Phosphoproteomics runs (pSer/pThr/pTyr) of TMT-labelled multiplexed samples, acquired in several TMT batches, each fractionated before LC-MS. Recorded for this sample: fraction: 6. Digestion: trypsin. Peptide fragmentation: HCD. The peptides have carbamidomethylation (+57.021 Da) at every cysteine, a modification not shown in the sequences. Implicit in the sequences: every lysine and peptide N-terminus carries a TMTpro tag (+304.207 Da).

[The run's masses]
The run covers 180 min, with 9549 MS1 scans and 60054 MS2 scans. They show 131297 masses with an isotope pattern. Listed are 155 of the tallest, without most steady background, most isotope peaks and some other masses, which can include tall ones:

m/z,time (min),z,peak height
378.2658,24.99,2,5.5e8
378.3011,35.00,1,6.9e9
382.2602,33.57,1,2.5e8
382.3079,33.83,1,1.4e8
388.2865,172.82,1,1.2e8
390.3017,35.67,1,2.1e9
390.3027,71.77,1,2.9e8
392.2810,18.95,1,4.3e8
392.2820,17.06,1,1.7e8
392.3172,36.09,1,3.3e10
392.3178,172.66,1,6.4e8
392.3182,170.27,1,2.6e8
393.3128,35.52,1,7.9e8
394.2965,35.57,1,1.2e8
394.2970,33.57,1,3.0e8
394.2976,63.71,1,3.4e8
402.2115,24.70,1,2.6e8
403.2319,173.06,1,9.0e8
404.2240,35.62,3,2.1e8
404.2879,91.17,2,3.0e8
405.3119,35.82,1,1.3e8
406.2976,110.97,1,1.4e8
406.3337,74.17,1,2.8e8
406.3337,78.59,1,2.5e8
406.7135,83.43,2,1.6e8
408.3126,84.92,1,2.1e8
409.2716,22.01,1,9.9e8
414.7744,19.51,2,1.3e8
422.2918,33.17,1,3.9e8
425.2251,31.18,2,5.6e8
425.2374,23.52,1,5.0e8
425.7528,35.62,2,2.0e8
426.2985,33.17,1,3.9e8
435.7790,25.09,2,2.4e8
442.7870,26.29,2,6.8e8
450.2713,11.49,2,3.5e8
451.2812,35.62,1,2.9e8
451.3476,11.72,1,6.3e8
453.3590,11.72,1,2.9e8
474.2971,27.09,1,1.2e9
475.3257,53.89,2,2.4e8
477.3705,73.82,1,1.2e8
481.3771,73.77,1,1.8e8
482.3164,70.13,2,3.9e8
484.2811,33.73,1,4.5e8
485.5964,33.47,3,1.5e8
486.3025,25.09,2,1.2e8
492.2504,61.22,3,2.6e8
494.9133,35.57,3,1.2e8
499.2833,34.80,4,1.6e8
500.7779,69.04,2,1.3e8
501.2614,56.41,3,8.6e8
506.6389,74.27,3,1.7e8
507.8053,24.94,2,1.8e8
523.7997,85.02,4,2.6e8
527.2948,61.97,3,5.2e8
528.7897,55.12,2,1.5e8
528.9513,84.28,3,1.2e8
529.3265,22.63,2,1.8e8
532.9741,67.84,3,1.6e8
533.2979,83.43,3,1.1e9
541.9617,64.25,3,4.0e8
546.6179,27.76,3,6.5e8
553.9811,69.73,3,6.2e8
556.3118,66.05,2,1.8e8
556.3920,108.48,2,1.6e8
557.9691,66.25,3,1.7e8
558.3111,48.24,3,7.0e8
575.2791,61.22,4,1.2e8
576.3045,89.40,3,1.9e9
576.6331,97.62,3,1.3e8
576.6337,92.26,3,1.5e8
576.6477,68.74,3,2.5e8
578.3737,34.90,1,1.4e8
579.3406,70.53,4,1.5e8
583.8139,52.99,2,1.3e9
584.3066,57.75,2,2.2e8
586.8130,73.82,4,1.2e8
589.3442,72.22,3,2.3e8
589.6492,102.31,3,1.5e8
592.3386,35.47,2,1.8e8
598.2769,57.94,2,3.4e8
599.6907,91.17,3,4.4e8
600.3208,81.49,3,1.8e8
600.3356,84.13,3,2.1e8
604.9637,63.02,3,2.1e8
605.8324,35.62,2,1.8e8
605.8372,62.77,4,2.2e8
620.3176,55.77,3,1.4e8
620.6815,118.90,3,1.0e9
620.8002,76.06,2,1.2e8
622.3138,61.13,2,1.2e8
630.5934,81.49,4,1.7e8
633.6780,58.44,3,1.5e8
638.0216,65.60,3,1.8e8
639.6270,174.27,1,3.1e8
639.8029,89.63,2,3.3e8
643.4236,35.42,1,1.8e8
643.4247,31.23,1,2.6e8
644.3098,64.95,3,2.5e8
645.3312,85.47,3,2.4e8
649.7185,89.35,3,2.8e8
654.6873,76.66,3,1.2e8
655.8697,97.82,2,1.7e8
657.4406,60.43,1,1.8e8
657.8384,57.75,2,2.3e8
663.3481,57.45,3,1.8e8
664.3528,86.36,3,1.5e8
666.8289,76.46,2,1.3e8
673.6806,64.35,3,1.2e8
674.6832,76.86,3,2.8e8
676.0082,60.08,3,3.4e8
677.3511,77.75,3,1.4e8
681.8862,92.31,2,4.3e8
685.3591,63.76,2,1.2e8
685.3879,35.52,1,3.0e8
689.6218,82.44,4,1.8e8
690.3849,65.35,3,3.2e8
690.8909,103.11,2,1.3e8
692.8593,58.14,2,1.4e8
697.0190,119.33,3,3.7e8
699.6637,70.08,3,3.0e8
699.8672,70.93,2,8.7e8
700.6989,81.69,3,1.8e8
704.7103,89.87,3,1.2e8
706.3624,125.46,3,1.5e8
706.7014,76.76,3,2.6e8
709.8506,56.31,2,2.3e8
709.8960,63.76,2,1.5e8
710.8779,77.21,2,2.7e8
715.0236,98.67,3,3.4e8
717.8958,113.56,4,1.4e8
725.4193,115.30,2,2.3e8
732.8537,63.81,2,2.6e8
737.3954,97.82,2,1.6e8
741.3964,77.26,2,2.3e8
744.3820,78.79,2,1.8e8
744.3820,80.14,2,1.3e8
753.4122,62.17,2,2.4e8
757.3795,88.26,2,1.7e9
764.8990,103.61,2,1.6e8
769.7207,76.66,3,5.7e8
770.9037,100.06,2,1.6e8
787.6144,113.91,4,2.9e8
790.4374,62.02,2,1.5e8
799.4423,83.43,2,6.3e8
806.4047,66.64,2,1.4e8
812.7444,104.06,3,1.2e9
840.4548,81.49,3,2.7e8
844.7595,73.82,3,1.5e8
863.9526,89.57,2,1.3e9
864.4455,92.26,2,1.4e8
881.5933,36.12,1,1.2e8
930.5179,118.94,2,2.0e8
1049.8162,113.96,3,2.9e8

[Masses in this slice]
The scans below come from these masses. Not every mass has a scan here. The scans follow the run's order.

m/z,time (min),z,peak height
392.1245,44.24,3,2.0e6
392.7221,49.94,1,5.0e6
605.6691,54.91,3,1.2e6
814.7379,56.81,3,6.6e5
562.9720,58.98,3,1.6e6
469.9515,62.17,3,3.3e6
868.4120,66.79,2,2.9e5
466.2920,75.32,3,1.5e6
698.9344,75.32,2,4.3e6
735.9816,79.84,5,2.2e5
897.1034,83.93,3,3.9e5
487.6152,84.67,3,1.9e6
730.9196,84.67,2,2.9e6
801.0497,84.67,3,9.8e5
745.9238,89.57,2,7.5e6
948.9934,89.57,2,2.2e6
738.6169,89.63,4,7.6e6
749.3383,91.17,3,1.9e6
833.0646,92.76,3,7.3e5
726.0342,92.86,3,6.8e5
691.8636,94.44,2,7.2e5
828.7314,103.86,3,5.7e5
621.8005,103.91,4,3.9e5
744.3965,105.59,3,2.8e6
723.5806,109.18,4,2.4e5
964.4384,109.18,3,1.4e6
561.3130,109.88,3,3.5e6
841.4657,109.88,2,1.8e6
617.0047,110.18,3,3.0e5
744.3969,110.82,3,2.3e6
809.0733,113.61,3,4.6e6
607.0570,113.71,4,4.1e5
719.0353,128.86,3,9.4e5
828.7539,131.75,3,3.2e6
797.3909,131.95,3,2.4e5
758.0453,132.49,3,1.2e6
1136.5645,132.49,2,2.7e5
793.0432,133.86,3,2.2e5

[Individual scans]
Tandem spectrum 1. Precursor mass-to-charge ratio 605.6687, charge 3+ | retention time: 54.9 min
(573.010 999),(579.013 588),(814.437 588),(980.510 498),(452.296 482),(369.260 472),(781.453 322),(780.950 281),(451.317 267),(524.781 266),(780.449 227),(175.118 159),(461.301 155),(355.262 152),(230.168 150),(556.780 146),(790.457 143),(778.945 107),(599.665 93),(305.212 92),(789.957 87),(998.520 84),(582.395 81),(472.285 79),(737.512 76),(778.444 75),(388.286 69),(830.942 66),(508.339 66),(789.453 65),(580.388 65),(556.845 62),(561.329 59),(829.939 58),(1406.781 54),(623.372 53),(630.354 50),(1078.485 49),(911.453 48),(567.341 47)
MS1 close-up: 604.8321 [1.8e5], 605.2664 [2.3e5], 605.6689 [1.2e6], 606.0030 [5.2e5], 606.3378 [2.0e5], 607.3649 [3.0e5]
Proposed peptides:
1. KPS(ph)PSASPTVR [almost certain, 99%]
Ion assignments:
175.118,y1
305.212,cleaved tag
369.260,b1++
452.296,b3-H3PO4++
472.285,y4
573.010,precursor-H3PO4+++
599.665,precursor-H2O+++
623.372,b7-H3PO4++
630.354,y6
737.512,b1
814.437,y8
980.510,y10-H3PO4
1078.485,y10

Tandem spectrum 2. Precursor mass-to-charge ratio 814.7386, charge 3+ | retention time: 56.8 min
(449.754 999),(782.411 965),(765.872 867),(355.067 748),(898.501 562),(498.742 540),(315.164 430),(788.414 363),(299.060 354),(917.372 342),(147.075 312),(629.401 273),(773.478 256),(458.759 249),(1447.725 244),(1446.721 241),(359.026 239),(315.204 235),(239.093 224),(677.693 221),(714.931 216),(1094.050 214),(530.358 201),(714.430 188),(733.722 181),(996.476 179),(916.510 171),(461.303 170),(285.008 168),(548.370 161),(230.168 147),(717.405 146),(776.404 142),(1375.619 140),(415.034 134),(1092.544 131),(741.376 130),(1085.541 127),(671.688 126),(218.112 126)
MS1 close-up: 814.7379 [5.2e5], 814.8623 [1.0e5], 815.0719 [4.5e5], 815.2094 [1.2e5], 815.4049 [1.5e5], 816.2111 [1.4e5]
Proposed peptides:
1. RVS(ph)GPDPKPGSNCSPAQ [highly likely, 90%]
Ion assignments:
147.075,y1
218.112,y2
315.164,y3
315.204,b3-H3PO4++
449.754,b6-H3PO4++
498.742,b6++
629.401,b3-H3PO4
714.430,b8-H3PO4++
714.931,b8-H3PO4++ 13C
898.501,b6-H3PO4
917.372,y9
996.476,b6
1446.721,y11
1447.725,y11 13C

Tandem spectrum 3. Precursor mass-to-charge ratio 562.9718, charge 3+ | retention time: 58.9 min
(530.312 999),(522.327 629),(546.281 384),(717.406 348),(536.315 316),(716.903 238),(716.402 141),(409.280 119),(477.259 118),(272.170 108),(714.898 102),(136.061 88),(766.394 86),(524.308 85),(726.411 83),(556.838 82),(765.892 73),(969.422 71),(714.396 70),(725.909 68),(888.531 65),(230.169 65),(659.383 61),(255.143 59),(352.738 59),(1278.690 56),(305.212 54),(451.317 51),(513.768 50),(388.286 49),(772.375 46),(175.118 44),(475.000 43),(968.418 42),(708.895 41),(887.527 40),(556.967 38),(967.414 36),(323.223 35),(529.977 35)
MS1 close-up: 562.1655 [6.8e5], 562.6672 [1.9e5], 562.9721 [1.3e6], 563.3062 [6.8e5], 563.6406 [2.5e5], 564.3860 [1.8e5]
Proposed peptides:
1. GDS(ph)PELKPR [almost certain, 99%]
Ion assignments:
175.118,y1
255.143,y2-NH3
272.170,y2
305.212,cleaved tag
352.738,y3++
409.280,y4++
477.259,b2
522.327,y6++
530.312,precursor-H3PO4+++
546.281,b3-H3PO4
556.838,y7-H3PO4++
556.967,precursor-H2O+++
659.383,b7-H3PO4++
772.375,b5-H3PO4

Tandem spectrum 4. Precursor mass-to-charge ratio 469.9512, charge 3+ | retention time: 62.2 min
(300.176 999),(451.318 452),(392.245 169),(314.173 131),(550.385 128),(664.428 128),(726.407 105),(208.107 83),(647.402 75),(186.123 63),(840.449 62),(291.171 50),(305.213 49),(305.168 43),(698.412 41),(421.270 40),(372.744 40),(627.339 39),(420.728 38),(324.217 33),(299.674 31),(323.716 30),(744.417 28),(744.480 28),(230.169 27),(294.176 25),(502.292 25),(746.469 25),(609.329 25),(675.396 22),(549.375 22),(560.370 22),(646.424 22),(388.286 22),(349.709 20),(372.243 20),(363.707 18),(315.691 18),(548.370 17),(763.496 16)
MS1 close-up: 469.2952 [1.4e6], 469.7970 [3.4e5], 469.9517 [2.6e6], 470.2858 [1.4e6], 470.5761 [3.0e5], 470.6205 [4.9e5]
Proposed peptides:
1. SS(-h2o)SPVNVK [about even, 45%]
2. SSS(-h2o)PVNVK [about even, 45%]
Ion assignments (top candidate):
305.213,cleaved tag
392.245,b1
451.318,y1
550.385,y2
627.339,b4-H2O
647.402,y3-NH3
664.428,y3
726.407,b5-H2O
744.417,b5
746.469,y4-NH3
763.496,y4
840.449,b6-H2O

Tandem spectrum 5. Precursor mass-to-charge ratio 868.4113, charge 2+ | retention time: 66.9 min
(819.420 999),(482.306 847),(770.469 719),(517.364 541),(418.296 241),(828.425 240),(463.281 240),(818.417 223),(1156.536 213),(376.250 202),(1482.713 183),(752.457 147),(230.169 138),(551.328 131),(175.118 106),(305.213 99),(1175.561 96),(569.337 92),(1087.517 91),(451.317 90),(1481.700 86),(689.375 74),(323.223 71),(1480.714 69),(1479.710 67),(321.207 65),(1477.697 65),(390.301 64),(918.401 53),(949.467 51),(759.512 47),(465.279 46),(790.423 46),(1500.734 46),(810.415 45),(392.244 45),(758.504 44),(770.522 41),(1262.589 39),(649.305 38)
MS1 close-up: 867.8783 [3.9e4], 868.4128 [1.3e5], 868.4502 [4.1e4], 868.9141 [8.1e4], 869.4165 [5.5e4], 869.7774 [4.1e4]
Proposed peptides:
1. ASPEEPGDS(ph)PPLR [almost certain, 99%]
Ion assignments:
175.118,y1
305.213,cleaved tag
376.250,b1
463.281,b2
465.279,y4-NH3
482.306,y4
551.328,y5-H3PO4
649.305,y5
689.375,b4
790.423,a5
818.417,b5
819.420,precursor-H3PO4++
918.401,y8
949.467,y9-H3PO4
1087.517,b8
1156.536,b9-H3PO4
1175.561,y11-H3PO4
1262.589,y12-H3PO4

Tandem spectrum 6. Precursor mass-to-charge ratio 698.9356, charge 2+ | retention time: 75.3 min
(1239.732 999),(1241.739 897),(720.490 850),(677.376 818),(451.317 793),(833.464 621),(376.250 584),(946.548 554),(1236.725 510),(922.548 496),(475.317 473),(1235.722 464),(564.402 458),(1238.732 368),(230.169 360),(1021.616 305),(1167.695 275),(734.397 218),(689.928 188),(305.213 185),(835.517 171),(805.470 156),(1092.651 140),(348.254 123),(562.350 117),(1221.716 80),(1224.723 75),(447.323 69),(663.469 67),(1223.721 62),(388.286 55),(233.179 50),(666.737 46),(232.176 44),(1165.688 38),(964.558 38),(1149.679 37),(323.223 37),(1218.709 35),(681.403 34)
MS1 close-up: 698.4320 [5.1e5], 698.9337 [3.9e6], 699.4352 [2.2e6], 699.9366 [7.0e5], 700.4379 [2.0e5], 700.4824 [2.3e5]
Proposed peptides:
1. AVSDGVIK [almost certain, 99%]
Ion assignments:
305.213,cleaved tag
348.254,a1
376.250,b1
447.323,a2
451.317,y1
475.317,b2
562.350,b3
564.402,y2
663.469,y3
677.376,b4
689.928,precursor-H2O++
720.490,y4
734.397,b5
805.470,a6
833.464,b6
835.517,y5
922.548,y6
946.548,b7
1021.616,y7

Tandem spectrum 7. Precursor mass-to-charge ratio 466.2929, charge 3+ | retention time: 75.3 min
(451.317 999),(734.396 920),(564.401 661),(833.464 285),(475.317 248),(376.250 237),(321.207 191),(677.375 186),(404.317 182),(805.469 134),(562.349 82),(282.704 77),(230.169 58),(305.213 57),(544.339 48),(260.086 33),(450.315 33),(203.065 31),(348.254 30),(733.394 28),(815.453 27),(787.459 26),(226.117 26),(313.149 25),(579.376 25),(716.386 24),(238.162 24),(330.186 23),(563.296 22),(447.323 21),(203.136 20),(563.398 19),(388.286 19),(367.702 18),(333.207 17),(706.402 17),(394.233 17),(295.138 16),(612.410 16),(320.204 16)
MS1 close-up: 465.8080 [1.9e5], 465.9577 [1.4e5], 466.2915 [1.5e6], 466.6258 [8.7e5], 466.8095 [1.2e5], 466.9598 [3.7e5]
Same neutral mass as scan 6, at another charge and at about the same time. The peaks in common include scan 6's b1, b2, b3, b4, b5, b6, y1 and y2.
Proposed peptides:
1. AVSDGVIK [almost certain, 99%]
Ion assignments:
203.065,internal SD
260.086,internal SDG
282.704,y2++
305.213,cleaved tag
348.254,a1
376.250,b1
447.323,a2
451.317,y1
475.317,b2
544.339,b3-H2O
562.349,b3
564.401,y2
677.375,b4
706.402,a5
716.386,b5-H2O
734.396,b5
805.469,a6
815.453,b6-H2O
833.464,b6

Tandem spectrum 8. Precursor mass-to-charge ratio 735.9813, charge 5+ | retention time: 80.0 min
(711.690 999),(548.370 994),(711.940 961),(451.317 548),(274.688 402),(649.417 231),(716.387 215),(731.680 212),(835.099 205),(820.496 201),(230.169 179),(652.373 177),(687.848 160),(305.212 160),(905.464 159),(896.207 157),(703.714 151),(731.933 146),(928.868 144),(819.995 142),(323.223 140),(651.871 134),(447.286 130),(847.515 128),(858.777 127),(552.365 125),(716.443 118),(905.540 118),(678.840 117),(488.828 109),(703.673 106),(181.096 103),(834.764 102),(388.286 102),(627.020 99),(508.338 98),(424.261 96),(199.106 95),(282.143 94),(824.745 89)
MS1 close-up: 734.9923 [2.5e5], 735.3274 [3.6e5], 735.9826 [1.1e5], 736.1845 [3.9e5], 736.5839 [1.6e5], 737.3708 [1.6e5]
Proposed peptides:
1. KSS(ph)PKEEVASEPEEAAS(ph)PTTPK [less likely, 30%]
2. KSS(ph)PKEEVAS(ph)EPEEAASPTTPK [less likely, 15%]
3. KS(ph)SPKEEVASEPEEAAS(ph)PTTPK [less likely, 5%]
4. KS(ph)S(ph)PKEEVASEPEEAASPTTPK [less likely, 5%]
Ion assignments (top candidate):
274.688,y2++
305.212,cleaved tag
424.261,y5++
447.286,b3-H3PO4++
451.317,y1
548.370,y2
649.417,y3
716.387,precursor-H3PO4^5
847.515,y5

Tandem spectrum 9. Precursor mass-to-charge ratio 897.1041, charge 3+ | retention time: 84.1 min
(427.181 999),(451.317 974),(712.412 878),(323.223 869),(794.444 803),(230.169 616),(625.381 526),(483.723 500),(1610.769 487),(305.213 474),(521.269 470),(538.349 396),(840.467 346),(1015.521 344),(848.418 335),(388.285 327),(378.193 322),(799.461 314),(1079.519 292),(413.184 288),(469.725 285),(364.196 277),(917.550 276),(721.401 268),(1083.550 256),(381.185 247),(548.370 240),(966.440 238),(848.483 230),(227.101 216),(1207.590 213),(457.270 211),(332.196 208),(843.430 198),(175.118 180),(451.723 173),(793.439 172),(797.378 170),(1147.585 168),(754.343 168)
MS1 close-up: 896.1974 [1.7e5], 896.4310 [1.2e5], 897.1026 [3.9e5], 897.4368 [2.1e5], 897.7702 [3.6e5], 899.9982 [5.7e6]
Proposed peptides:
1. M(ox)S(ph)PHLLPESDVNEQSSSK [almost certain, 99%]
Ion assignments:
227.101,internal PE
305.213,cleaved tag
378.193,b4-H3PO4++
427.181,b4++
451.317,y1
483.723,b5++
521.269,b2-H3PO4
538.349,y2
625.381,y3
712.412,y4
754.343,b10++
797.378,y12-NH3++
840.467,y5
966.440,b5
1015.521,b6-CH4SO
1079.519,b6
1083.550,y7
1610.769,y12

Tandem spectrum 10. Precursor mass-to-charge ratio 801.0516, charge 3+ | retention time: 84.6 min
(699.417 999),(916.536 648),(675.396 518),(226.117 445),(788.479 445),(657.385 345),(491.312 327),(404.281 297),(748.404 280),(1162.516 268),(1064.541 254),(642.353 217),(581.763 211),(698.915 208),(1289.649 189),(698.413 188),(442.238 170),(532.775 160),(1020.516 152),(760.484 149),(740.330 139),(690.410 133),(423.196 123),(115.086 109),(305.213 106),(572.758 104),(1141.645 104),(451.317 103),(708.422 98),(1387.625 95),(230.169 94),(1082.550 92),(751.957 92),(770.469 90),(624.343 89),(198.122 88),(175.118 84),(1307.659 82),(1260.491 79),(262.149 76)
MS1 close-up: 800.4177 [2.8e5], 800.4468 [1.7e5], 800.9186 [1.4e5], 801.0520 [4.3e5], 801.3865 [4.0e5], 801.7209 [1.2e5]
Proposed peptides:
1. VSPSIQPQPQS(ph)QPTS(ph)LSR [about even, 60%]
2. VSPSIQPQPQS(ph)QPT(ph)SLSR [less likely, 35%]
Ion assignments (top candidate):
175.118,y1
198.122,internal QP-CO
226.117,internal QP
262.149,y2
305.213,cleaved tag
404.281,b1
491.312,b2
581.763,y10-H3PO4++
642.353,y6-H3PO4
657.385,b4-H2O
675.396,b4
740.330,y6
760.484,a5
770.469,b5-H2O
788.479,b5
916.536,b6
1141.645,b8
1162.516,y10-H3PO4
1260.491,y10
1387.625,y12-H3PO4

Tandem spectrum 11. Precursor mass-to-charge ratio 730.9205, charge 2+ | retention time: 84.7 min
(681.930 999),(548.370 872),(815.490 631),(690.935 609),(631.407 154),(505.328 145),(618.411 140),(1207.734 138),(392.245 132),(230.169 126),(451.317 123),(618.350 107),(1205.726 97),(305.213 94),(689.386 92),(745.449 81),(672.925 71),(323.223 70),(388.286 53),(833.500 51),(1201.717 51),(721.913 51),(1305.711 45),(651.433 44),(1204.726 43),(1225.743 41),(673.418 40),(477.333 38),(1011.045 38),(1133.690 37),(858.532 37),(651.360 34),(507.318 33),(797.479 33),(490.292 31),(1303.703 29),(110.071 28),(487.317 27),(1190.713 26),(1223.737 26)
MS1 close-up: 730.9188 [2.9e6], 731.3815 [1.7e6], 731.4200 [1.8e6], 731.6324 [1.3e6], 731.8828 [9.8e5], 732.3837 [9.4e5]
Proposed peptides:
1. SILNT(ph)PK [almost certain, 99%]
Ion assignments:
305.213,cleaved tag
392.245,b1
451.317,y1
477.333,a2
487.317,b2-H2O
505.328,b2
548.370,y2
618.411,b3
631.407,y3-H3PO4
681.930,precursor-H3PO4++
721.913,precursor-H2O++
745.449,y4-H3PO4
815.490,b5-H3PO4
858.532,y5-H3PO4

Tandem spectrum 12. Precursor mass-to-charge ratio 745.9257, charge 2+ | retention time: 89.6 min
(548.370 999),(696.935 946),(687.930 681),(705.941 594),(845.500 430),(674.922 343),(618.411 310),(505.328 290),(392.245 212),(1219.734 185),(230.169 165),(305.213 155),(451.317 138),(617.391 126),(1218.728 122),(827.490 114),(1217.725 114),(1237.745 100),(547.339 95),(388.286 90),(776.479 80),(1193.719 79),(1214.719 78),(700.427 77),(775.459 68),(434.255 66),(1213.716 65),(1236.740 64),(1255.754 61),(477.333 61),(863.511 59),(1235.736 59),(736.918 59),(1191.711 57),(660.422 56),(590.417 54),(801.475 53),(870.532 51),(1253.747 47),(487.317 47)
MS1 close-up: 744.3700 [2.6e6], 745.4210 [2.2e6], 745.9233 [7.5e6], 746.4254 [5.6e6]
Proposed peptides:
1. SLITGS(ph)PK [about even, 40%]
2. SLITGPS(ph)K [less likely, 25%]
3. SLIT(ph)GPSK [less likely, 5%]
Ion assignments (top candidate):
305.213,cleaved tag
392.245,b1
451.317,y1
477.333,a2
487.317,b2-H2O
505.328,b2
548.370,y2
590.417,a3
617.391,y3-H3PO4
618.411,b3
696.935,precursor-H3PO4++
736.918,precursor-H2O++
775.459,y5-H3PO4
776.479,b5
845.500,b6-H3PO4

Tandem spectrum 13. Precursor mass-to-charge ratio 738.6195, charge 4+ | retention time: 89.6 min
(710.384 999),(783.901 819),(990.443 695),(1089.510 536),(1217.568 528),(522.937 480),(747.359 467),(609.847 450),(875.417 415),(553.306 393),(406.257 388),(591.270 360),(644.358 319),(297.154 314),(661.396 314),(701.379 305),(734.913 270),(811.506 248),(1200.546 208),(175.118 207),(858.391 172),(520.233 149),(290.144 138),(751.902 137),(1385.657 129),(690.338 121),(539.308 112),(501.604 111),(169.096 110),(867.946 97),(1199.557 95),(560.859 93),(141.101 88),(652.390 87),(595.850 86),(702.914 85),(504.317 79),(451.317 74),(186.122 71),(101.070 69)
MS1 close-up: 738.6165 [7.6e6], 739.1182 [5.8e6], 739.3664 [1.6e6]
Proposed peptides:
1. RLPAS(ph)PVISNM(ox)PAQVDQGVATEDR [highly likely, 95%]
Ion assignments:
101.070,Q immonium
141.101,internal PA-CO
169.096,internal PA
175.118,y1
290.144,y2
297.154,internal PAQ
406.257,b5-H3PO4++
504.317,b7-H3PO4++
520.233,y4
553.306,b7++
560.859,b8-H3PO4++
591.270,y5
609.847,b8++
644.358,b9-H2O++
661.396,b10-H3PO4++
690.338,y6
701.379,b10-H2O++
710.384,b10++
734.913,b11-H3PO4++
747.359,y7
783.901,b11++
811.506,b5-H3PO4
858.391,y8-NH3
867.946,b13++
875.417,y8
990.443,y9
1089.510,y10
1199.557,y11-H2O
1200.546,y11-NH3
1217.568,y11
1385.657,y13

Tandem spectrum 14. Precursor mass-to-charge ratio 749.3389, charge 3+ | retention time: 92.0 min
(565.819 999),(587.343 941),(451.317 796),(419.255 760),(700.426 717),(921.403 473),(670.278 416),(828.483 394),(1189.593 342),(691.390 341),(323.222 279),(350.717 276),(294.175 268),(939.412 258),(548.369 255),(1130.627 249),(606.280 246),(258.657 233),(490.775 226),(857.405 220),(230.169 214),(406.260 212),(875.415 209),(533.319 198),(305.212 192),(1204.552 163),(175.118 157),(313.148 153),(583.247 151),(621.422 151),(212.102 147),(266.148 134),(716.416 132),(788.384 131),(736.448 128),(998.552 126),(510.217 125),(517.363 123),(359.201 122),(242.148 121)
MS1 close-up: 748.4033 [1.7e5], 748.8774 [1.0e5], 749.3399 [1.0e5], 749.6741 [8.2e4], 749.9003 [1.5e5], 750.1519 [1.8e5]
Proposed peptides:
1. NPALQTS(ph)LSS(ph)LSSSM(ox)SR [about even, 40%]
2. NPALQTS(ph)LS(ph)SLSSSM(ox)SR [less likely, 30%]
3. NPALQT(ph)SLSS(ph)LSSSM(ox)SR [less likely, 10%]
4. NPALQT(ph)SLS(ph)SLSSSM(ox)SR [less likely, 10%]
Ion assignments (top candidate):
175.118,y1
305.212,cleaved tag
419.255,b1
583.247,y5
587.343,b3
606.280,y6-CH4SO
670.278,y6
700.426,b4
828.483,b5
939.412,y9-H3PO4
998.552,b7-H3PO4

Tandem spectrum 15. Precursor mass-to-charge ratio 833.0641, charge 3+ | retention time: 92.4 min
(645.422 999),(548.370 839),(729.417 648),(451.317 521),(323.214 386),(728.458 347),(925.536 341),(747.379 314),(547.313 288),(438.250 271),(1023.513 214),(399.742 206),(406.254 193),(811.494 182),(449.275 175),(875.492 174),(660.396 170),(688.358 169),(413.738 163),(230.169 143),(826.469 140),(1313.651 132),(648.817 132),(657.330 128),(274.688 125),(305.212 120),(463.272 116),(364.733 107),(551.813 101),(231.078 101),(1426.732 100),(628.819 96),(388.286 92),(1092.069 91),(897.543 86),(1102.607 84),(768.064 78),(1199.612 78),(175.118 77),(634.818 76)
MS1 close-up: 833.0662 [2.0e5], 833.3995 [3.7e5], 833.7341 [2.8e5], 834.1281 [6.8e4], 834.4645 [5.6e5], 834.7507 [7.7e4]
Proposed peptides:
1. GGQLS(ph)PVCNGGIM(ox)T(ph)PPK [almost certain, 98%]
Ion assignments:
274.688,y2++
305.212,cleaved tag
323.214,y3++
364.733,y4-H3PO4++
438.250,y5-H3PO4++
451.317,y1
547.313,b3
548.370,y2
551.813,y8-H3PO4++
645.422,y3
648.817,y9-H2O++
660.396,b4
728.458,y4-H3PO4
729.417,b5-H3PO4
826.469,b6-H3PO4
875.492,y5-H3PO4
925.536,b7-H3PO4
1023.513,b7
1199.612,b9-H3PO4
1313.651,b11-H3PO4
1426.732,b12-H3PO4

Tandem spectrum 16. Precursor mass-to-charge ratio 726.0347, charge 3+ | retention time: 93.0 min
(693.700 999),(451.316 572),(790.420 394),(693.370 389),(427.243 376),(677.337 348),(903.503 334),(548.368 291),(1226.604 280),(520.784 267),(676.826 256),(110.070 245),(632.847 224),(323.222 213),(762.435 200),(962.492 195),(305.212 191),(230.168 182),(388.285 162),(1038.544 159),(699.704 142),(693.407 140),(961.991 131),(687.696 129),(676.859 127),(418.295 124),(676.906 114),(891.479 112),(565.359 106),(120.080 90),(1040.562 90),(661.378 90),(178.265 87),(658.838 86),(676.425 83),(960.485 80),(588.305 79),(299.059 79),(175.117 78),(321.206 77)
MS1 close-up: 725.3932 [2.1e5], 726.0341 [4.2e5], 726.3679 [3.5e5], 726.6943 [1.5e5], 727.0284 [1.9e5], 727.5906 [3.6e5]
Proposed peptides:
1. INEEIHFES(ph)QNK [almost certain, 98%]
Ion assignments:
110.070,H immonium
120.080,F immonium
305.212,cleaved tag
418.295,b1
451.316,y1
520.784,b6++
565.359,y2
588.305,y7-H3PO4++
658.838,b8++
661.378,b3
693.370,precursor-H3PO4+++
762.435,y4-H3PO4
790.420,b4
891.479,y5-H3PO4
903.503,b5
1038.544,y6-H3PO4
1040.562,b6

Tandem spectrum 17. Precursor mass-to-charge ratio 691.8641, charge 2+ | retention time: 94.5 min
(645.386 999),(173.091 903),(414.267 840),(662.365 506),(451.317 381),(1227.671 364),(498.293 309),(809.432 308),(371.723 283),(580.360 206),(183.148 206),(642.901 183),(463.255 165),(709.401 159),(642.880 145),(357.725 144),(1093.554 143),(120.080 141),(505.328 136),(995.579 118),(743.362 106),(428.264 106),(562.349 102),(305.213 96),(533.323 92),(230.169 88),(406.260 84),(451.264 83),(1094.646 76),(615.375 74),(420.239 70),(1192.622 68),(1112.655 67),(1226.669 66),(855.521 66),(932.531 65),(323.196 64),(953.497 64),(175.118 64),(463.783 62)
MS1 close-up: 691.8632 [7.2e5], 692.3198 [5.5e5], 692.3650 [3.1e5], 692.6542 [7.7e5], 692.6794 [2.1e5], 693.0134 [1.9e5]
Proposed peptides:
1. TVGT(ph)PIASVPG [almost certain, 99%]
Ion assignments:
173.091,y2
305.213,cleaved tag
406.260,b1
505.328,b2
562.349,b3
642.880,precursor-H3PO4++
645.386,b4-H3PO4
743.362,b4
855.521,b6-H3PO4
953.497,b6
1093.554,b8-H2O
1112.655,b9-H3PO4
1192.622,b9-H2O

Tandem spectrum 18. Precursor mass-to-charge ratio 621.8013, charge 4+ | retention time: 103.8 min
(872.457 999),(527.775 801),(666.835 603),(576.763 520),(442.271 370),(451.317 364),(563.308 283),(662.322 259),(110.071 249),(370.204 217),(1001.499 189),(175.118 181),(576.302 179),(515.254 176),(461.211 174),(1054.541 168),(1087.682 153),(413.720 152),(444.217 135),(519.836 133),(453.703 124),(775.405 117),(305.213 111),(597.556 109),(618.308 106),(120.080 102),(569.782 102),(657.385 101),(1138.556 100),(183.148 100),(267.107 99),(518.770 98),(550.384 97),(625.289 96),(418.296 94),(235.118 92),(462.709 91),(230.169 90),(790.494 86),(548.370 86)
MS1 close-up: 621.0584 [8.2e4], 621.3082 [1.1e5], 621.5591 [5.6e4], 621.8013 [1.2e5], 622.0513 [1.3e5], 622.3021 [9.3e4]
Proposed peptides:
1. HLS(ph)DSLDPPHEPLFAGPDR [highly likely, 95%]
Ion assignments:
110.071,H immonium
120.080,F immonium
175.118,y1
235.118,internal PH
267.107,internal HE
305.213,cleaved tag
370.204,b4-H3PO4++
413.720,b5-H3PO4++
442.271,b1
444.217,y4
453.703,b5-H2O++
461.211,internal PPHE
462.709,b5++
515.254,y5
527.775,b7-H3PO4++
569.782,y10++
576.302,b8-H3PO4++
576.763,b7++
618.308,y11++
625.289,b8++
662.322,y6
666.835,y12++
775.405,y7
872.457,y8
1001.499,y9
1054.541,b7-H3PO4
1138.556,y10

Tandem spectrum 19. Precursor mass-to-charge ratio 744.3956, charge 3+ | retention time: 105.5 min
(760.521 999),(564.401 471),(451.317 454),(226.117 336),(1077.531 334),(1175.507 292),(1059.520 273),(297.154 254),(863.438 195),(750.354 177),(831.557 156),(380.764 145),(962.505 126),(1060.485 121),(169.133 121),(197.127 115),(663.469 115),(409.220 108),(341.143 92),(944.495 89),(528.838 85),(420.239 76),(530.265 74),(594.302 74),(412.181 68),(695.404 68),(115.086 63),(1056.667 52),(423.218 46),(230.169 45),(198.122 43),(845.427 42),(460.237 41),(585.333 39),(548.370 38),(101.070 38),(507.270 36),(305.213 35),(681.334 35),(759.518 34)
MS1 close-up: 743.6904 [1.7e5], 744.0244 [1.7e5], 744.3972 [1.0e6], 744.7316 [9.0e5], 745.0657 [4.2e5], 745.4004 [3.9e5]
Proposed peptides:
1. DSSSS(ph)LVDPQAPVIK [highly likely, 95%]
Ion assignments:
101.070,Q immonium
169.133,internal PV-CO
197.127,internal PV
198.122,internal PQ-CO
226.117,internal PQ
297.154,internal PQA
305.213,cleaved tag
341.143,internal DPQ
380.764,y4++
412.181,internal DPQA
420.239,b1
451.317,y1
507.270,b2
528.838,y7++
564.401,y2
594.302,b3
663.469,y3
681.334,b4
750.354,b5-H3PO4
760.521,y4
831.557,y5
863.438,b6-H3PO4
962.505,b7-H3PO4
1056.667,y7
1060.485,b7
1077.531,b8-H3PO4
1175.507,b8

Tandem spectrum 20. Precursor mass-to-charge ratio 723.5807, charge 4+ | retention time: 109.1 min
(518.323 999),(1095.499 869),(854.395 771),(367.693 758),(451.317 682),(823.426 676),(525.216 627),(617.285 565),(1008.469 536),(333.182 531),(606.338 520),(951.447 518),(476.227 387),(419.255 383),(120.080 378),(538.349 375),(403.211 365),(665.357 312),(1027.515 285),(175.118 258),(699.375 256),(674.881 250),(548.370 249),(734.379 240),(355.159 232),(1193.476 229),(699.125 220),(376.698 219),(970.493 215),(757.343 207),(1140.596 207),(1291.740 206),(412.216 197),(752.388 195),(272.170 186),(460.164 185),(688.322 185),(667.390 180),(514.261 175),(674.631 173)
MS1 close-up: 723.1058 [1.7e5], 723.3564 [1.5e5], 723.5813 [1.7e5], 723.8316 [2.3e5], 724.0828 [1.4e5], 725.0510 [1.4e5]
Proposed peptides:
1. NVM(ox)SAFGLTDDQVSGPPS(ph)APTEDR [almost certain, 99%]
Ion assignments:
120.080,F immonium
175.118,y1
419.255,b1
460.164,internal TDDQ
476.227,y9-H3PO4++
518.323,b2
525.216,y9++
617.285,y5
665.357,b3
688.322,y6
734.379,b4-H2O
752.388,b4
757.343,y7-H3PO4
823.426,b5
854.395,y8-H3PO4
951.447,y9-H3PO4
970.493,b6
1008.469,y10-H3PO4
1027.515,b7
1095.499,y11-H3PO4
1140.596,b8
1193.476,y11

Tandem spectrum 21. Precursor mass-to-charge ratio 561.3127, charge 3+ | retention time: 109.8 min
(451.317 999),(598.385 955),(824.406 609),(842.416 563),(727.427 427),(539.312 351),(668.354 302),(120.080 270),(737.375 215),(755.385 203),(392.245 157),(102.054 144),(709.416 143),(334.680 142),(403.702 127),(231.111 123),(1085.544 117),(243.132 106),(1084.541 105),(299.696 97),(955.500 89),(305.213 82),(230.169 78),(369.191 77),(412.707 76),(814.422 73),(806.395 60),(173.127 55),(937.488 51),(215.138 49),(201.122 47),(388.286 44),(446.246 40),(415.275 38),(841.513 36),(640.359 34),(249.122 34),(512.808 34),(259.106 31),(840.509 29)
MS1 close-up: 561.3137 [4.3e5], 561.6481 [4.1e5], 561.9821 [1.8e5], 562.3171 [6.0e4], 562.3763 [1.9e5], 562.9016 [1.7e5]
Proposed peptides:
1. SFESSLEFK [almost certain, 99%]
Ion assignments:
102.054,E immonium
120.080,F immonium
173.127,internal SL-CO
201.122,internal SL
215.138,internal LE-CO
243.132,internal LE
299.696,y2++
305.213,cleaved tag
392.245,b1
451.317,y1
539.312,b2
598.385,y2
640.359,a3
668.354,b3
709.416,y3-H2O
727.427,y3
737.375,b4-H2O
755.385,b4
814.422,a5
824.406,b5-H2O
840.509,y4
842.416,b5
937.488,b6-H2O
955.500,b6
1084.541,b7
1085.544,b7 13C

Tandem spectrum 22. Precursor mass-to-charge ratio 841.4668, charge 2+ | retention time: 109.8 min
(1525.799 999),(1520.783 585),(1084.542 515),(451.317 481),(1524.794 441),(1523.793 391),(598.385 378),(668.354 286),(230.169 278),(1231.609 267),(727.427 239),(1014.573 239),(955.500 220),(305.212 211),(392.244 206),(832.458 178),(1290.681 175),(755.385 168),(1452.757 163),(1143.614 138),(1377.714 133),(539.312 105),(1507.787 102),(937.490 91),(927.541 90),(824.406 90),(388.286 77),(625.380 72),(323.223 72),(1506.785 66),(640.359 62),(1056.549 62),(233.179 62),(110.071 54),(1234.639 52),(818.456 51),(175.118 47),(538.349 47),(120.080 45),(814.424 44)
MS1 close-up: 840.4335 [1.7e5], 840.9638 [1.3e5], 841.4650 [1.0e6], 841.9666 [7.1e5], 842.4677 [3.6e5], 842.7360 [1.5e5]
The same neutral mass as scan 21, at another charge and at about the same time. Recurring here: scan 21's b2, b3, b4, b6, b7, y1, y2 and y3.
Proposed peptides:
1. SFESSLEFK [almost certain, 99%]
Ion assignments:
120.080,F immonium
305.212,cleaved tag
392.244,b1
451.317,y1
539.312,b2
598.385,y2
640.359,a3
668.354,b3
727.427,y3
755.385,b4
824.406,b5-H2O
832.458,precursor-H2O++
927.541,y5
937.490,b6-H2O
955.500,b6
1014.573,y6
1056.549,a7
1084.542,b7
1143.614,y7
1231.609,b8
1290.681,y8

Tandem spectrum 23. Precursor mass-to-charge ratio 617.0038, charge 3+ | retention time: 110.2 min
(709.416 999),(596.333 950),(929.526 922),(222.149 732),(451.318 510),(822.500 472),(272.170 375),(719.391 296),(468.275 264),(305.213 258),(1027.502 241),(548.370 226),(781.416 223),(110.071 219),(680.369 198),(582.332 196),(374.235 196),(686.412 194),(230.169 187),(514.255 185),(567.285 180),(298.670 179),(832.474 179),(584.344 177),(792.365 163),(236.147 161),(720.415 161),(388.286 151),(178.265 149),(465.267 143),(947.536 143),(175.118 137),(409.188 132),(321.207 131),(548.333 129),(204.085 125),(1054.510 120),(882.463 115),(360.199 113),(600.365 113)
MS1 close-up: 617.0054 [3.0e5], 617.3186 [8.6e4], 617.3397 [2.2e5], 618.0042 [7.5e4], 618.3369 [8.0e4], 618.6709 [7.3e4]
Proposed peptides:
1. YQILPLHS(ph)QIPR [almost certain, 98%]
Ion assignments:
110.071,H immonium
175.118,y1
272.170,y2
305.213,cleaved tag
360.199,y6-H3PO4++
409.188,y6++
465.267,y8-H3PO4++
468.275,b1
514.255,y8++
582.332,y5-H3PO4
584.344,precursor-H3PO4+++
596.333,b2
709.416,b3
719.391,y6-H3PO4
822.500,b4
832.474,y7-H3PO4
929.526,y8-H3PO4
1027.502,y8

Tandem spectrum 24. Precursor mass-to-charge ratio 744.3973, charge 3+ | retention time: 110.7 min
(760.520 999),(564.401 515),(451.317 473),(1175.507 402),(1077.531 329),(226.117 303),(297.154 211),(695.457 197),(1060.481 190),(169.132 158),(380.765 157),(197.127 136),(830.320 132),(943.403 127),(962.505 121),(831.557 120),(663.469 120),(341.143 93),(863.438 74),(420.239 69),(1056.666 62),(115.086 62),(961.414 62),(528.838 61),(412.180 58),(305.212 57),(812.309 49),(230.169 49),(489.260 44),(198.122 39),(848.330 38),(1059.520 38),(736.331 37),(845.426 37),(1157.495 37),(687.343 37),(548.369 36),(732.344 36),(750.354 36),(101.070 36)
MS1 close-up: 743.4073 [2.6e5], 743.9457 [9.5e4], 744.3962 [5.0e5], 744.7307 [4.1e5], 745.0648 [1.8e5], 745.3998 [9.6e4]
Same precursor as scan 19, but 5 min later. A modification may sit on another residue here, which would move the fragments between the two sites. Shared peaks include scan 19's y1, y2, y3, y4, y4++, y5, y7 and y7++.
Proposed peptides:
1. DS(ph)SSSLVDPQAPVIK [more likely than not, 65%]
2. DSS(ph)SSLVDPQAPVIK [less likely, 25%]
3. DSSS(ph)SLVDPQAPVIK [less likely, 10%]
Ion assignments (top candidate):
101.070,Q immonium
169.132,internal PV-CO
197.127,internal PV
198.122,internal PQ-CO
226.117,internal PQ
297.154,internal PQA
305.212,cleaved tag
341.143,internal DPQ
380.765,y4++
412.180,internal DPQA
420.239,b1
451.317,y1
489.260,b2-H3PO4
528.838,y7++
564.401,y2
663.469,y3
750.354,b5-H3PO4
760.520,y4
830.320,b5-H2O
831.557,y5
848.330,b5
863.438,b6-H3PO4
943.403,b6-H2O
961.414,b6
962.505,b7-H3PO4
1056.666,y7
1060.481,b7
1077.531,b8-H3PO4
1157.495,b8-H2O
1175.507,b8

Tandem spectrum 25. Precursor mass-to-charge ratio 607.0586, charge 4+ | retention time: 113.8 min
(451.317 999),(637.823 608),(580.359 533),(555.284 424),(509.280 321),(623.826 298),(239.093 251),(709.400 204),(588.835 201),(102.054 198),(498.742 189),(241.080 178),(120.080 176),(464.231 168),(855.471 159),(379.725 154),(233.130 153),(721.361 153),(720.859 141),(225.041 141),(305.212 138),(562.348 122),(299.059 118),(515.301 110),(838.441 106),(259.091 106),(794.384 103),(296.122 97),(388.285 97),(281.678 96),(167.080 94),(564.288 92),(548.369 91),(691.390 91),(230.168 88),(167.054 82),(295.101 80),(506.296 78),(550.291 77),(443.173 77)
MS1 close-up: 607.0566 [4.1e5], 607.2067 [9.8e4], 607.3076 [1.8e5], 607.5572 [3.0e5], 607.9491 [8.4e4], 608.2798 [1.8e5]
Proposed peptides:
1. RDS(ph)LASLFPSEEEEK [highly likely, 90%]
Ion assignments:
102.054,E immonium
120.080,F immonium
241.080,internal EE-H2O
259.091,internal EE
281.678,y2-H2O++
305.212,cleaved tag
379.725,b4-H3PO4++
443.173,internal PSEE
451.317,y1
464.231,b5++
498.742,b6-H2O++
515.301,b7-H3PO4++
555.284,b7-H2O++
562.348,y2-H2O
564.288,b7++
580.359,y2
588.835,b8-H3PO4++
637.823,b8++
691.390,y3-H2O
709.400,y3
720.859,b10-H2O++
721.361,b10-H2O++ 13C
794.384,b11++
838.441,y4

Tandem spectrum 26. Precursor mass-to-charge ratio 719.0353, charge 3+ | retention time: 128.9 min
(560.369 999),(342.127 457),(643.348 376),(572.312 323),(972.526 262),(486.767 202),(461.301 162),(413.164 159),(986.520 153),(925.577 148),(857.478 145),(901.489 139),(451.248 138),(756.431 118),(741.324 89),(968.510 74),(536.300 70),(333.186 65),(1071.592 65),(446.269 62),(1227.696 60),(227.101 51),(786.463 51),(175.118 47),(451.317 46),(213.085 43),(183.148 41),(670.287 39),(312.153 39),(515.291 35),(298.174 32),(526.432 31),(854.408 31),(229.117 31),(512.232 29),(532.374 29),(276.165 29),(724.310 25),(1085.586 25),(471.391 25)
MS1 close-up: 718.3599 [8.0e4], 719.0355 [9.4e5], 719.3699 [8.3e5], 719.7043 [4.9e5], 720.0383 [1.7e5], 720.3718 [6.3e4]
Proposed peptides:
1. GVVPEDAVETLAGS(ph)LGTR [almost certain, 99%]
Ion assignments:
175.118,y1
227.101,internal PE
229.117,internal VE
276.165,y2
333.186,y3
342.127,internal PED
413.164,internal PEDA
446.269,y4
461.301,b2
512.232,internal PEDAV
515.291,y5-H3PO4
532.374,a3
560.369,b3
572.312,y6-H3PO4
643.348,y7-H3PO4
670.287,y6
741.324,y7
756.431,y8-H3PO4
786.463,b5
854.408,y8
857.478,y9-H3PO4
901.489,b6
972.526,b7
986.520,y10-H3PO4
1071.592,b8
1085.586,y11-H3PO4

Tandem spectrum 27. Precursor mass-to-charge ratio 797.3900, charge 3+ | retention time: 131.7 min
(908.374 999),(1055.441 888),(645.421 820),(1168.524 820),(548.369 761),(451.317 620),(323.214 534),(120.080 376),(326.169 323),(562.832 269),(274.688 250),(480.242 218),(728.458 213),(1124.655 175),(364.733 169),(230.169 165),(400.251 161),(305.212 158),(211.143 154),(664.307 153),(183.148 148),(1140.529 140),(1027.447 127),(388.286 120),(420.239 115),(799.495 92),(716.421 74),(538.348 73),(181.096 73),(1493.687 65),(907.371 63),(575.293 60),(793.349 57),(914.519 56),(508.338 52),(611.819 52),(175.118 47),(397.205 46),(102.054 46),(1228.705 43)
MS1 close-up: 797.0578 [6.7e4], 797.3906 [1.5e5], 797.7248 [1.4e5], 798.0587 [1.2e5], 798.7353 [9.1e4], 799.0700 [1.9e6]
Proposed peptides:
1. DEDEDFLPLDAT(ph)PPK [almost certain, 99%]
Ion assignments:
102.054,E immonium
120.080,F immonium
183.148,internal LP-CO
211.143,internal LP
274.688,y2++
305.212,cleaved tag
323.214,y3++
326.169,internal PLD
364.733,y4-H3PO4++
397.205,internal PLDA
400.251,y5-H3PO4++
420.239,b1
451.317,y1
548.369,y2
562.832,y8-H3PO4++
611.819,y8++
645.421,y3
664.307,b3
728.458,y4-H3PO4
793.349,b4
799.495,y5-H3PO4
908.374,b5
914.519,y6-H3PO4
1027.447,a6
1055.441,b6
1124.655,y8-H3PO4
1140.529,a7
1168.524,b7
1493.687,b10

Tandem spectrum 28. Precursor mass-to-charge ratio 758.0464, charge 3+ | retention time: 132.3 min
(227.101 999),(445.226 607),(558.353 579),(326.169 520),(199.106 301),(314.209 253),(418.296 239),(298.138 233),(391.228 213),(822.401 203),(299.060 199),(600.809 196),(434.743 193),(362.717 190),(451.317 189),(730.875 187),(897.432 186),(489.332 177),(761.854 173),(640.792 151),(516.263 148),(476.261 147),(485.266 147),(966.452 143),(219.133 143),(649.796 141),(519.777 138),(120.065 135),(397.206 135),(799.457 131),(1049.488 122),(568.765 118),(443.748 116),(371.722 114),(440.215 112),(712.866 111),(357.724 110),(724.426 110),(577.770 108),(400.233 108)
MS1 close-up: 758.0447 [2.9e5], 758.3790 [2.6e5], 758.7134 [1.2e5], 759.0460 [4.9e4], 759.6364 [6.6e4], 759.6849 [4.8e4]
Proposed peptides:
1. LAS(ph)PSGSTSSGLEVVAPEVT [highly likely, 90%]
Ion assignments:
120.065,y1
219.133,y2
298.138,internal APE
326.169,internal PEV
397.206,internal VAPE
418.296,b1
445.226,y4
489.332,b2
516.263,y5
558.353,b3-H3PO4
799.457,b6-H3PO4
822.401,b5-H2O
897.432,b6
966.452,b7-H2O

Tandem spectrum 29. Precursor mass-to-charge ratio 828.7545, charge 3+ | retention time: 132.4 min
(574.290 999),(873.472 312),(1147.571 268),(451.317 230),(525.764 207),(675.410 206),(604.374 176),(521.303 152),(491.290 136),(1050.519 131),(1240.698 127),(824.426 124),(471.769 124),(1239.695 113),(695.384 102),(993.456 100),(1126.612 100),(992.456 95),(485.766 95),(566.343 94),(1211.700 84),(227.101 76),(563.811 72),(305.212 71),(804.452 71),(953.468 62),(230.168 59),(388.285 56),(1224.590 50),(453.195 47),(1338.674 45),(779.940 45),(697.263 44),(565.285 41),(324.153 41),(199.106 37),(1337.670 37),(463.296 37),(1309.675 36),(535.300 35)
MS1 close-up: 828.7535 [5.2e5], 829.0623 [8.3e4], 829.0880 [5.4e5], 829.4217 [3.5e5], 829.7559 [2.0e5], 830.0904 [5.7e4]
Proposed peptides:
1. WLAES(ph)PVGLPPEEEDK [almost certain, 98%]
Ion assignments:
199.106,internal PE-CO
227.101,internal PE
305.212,cleaved tag
324.153,internal PPE
451.317,y1
453.195,internal PPEE
463.296,a1
491.290,b1
525.764,y6++
565.285,y7-H2O++
566.343,y2
574.290,y7++
604.374,b2
675.410,b3
695.384,y3
697.263,internal PPEEED
804.452,b4
824.426,y4
873.472,b5-H3PO4
953.468,y5
1050.519,y6
1126.612,b8-H3PO4
1147.571,y7
1224.590,b8
1239.695,b9-H3PO4
1240.698,b9-H3PO4 13C
1309.675,a9
1337.670,b9
1338.674,b9 13C

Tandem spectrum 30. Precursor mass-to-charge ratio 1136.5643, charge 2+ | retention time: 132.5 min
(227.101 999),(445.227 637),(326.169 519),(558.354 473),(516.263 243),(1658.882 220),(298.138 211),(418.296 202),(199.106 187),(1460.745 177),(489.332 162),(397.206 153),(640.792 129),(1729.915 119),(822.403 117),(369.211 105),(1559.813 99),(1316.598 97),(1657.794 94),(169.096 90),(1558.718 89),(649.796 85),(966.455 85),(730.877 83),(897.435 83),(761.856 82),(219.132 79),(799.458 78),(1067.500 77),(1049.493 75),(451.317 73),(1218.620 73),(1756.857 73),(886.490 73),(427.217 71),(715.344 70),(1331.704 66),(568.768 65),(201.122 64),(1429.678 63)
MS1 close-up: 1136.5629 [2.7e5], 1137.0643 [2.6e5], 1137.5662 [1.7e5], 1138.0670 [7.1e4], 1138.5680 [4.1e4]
Same neutral mass as scan 28, at another charge and at about the same time. Shared peaks include scan 28's b1, b2, b6, y2, y4 and y5.
Proposed peptides:
1. LAS(ph)PSGSTSSGLEVVAPEVT [almost certain, 99%]
Ion assignments:
169.096,internal AP
199.106,internal PE-CO
201.122,y2-H2O
219.132,y2
227.101,internal PE
298.138,internal APE
326.169,internal PEV
397.206,internal VAPE
418.296,b1
427.217,y4-H2O
445.227,y4
489.332,b2
516.263,y5
558.354,b3-H3PO4
799.458,b6-H3PO4
822.403,b5-H2O
886.490,b7-H3PO4
897.435,b6
966.455,b7-H2O
1067.500,b8-H2O
1218.620,b11-H3PO4
1316.598,b11
1331.704,b12-H3PO4
1429.678,b12
1460.745,b13-H3PO4
1558.718,b13
1559.813,b14-H3PO4
1657.794,b14
1658.882,b15-H3PO4
1729.915,b16-H3PO4
1756.857,b15

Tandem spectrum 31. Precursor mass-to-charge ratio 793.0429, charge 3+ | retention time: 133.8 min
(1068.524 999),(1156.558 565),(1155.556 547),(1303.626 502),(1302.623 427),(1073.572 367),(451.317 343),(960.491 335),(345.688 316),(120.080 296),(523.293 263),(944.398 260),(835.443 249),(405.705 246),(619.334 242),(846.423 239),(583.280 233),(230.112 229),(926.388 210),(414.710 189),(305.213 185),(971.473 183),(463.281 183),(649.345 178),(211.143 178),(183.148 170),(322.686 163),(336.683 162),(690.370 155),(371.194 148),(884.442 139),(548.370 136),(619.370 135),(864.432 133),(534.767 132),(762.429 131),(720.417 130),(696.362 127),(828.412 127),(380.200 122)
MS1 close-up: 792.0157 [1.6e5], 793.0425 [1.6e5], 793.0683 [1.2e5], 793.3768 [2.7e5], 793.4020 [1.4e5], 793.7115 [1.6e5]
Proposed peptides:
1. SASS(ph)ASSLFSPSSTLFSSSR [about even, 50%]
2. SAS(ph)SASSLFSPSSTLFSSSR [about even, 40%]
Ion assignments (top candidate):
120.080,F immonium
305.213,cleaved tag
463.281,b2
534.767,y10++
583.280,y5
619.334,b4-H3PO4
690.370,b5-H3PO4
696.362,y6
864.432,b7-H3PO4
884.442,y8
944.398,b7-H2O
971.473,y9
1068.524,y10
1155.556,y11
1156.558,y11 13C
1302.623,y12
1303.626,y12 13C

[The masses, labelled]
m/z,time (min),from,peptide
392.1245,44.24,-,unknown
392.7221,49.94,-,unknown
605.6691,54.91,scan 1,KPS(ph)PSASPTVR
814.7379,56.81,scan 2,RVS(ph)GPDPKPGSNCSPAQ
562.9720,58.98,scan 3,GDS(ph)PELKPR
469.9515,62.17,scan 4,SS(-h2o)SPVNVK (site uncertain)
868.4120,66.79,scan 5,ASPEEPGDS(ph)PPLR
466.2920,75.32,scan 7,AVSDGVIK
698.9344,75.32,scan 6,AVSDGVIK
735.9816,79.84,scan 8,KSS(ph)PKEEVASEPEEAAS(ph)PTTPK (only a guess)
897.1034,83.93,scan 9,M(ox)S(ph)PHLLPESDVNEQSSSK
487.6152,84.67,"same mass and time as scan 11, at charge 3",SILNT(ph)PK
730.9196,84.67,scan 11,SILNT(ph)PK
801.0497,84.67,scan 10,VSPSIQPQPQS(ph)QPTS(ph)LSR (site uncertain)
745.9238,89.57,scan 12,SLITGS(ph)PK (only a guess)
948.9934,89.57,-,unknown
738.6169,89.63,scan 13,RLPAS(ph)PVISNM(ox)PAQVDQGVATEDR
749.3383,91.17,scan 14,NPALQTS(ph)LSS(ph)LSSSM(ox)SR (site uncertain)
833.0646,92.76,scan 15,GGQLS(ph)PVCNGGIM(ox)T(ph)PPK
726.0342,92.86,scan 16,INEEIHFES(ph)QNK
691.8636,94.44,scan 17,TVGT(ph)PIASVPG
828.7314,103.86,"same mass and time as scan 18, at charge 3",HLS(ph)DSLDPPHEPLFAGPDR
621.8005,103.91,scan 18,HLS(ph)DSLDPPHEPLFAGPDR
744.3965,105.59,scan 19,DSSSS(ph)LVDPQAPVIK
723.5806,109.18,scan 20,NVM(ox)SAFGLTDDQVSGPPS(ph)APTEDR
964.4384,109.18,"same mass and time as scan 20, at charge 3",NVM(ox)SAFGLTDDQVSGPPS(ph)APTEDR
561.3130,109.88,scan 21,SFESSLEFK
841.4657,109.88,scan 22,SFESSLEFK
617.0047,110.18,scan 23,YQILPLHS(ph)QIPR
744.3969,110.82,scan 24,DS(ph)SSSLVDPQAPVIK (site uncertain)
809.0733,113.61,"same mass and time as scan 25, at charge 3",RDS(ph)LASLFPSEEEEK
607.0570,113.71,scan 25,RDS(ph)LASLFPSEEEEK
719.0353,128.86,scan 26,GVVPEDAVETLAGS(ph)LGTR
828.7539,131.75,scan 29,WLAES(ph)PVGLPPEEEDK
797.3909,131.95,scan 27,DEDEDFLPLDAT(ph)PPK
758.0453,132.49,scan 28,LAS(ph)PSGSTSSGLEVVAPEVT
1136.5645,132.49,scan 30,LAS(ph)PSGSTSSGLEVVAPEVT
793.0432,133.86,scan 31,SASS(ph)ASSLFSPSSTLFSSSR (site uncertain)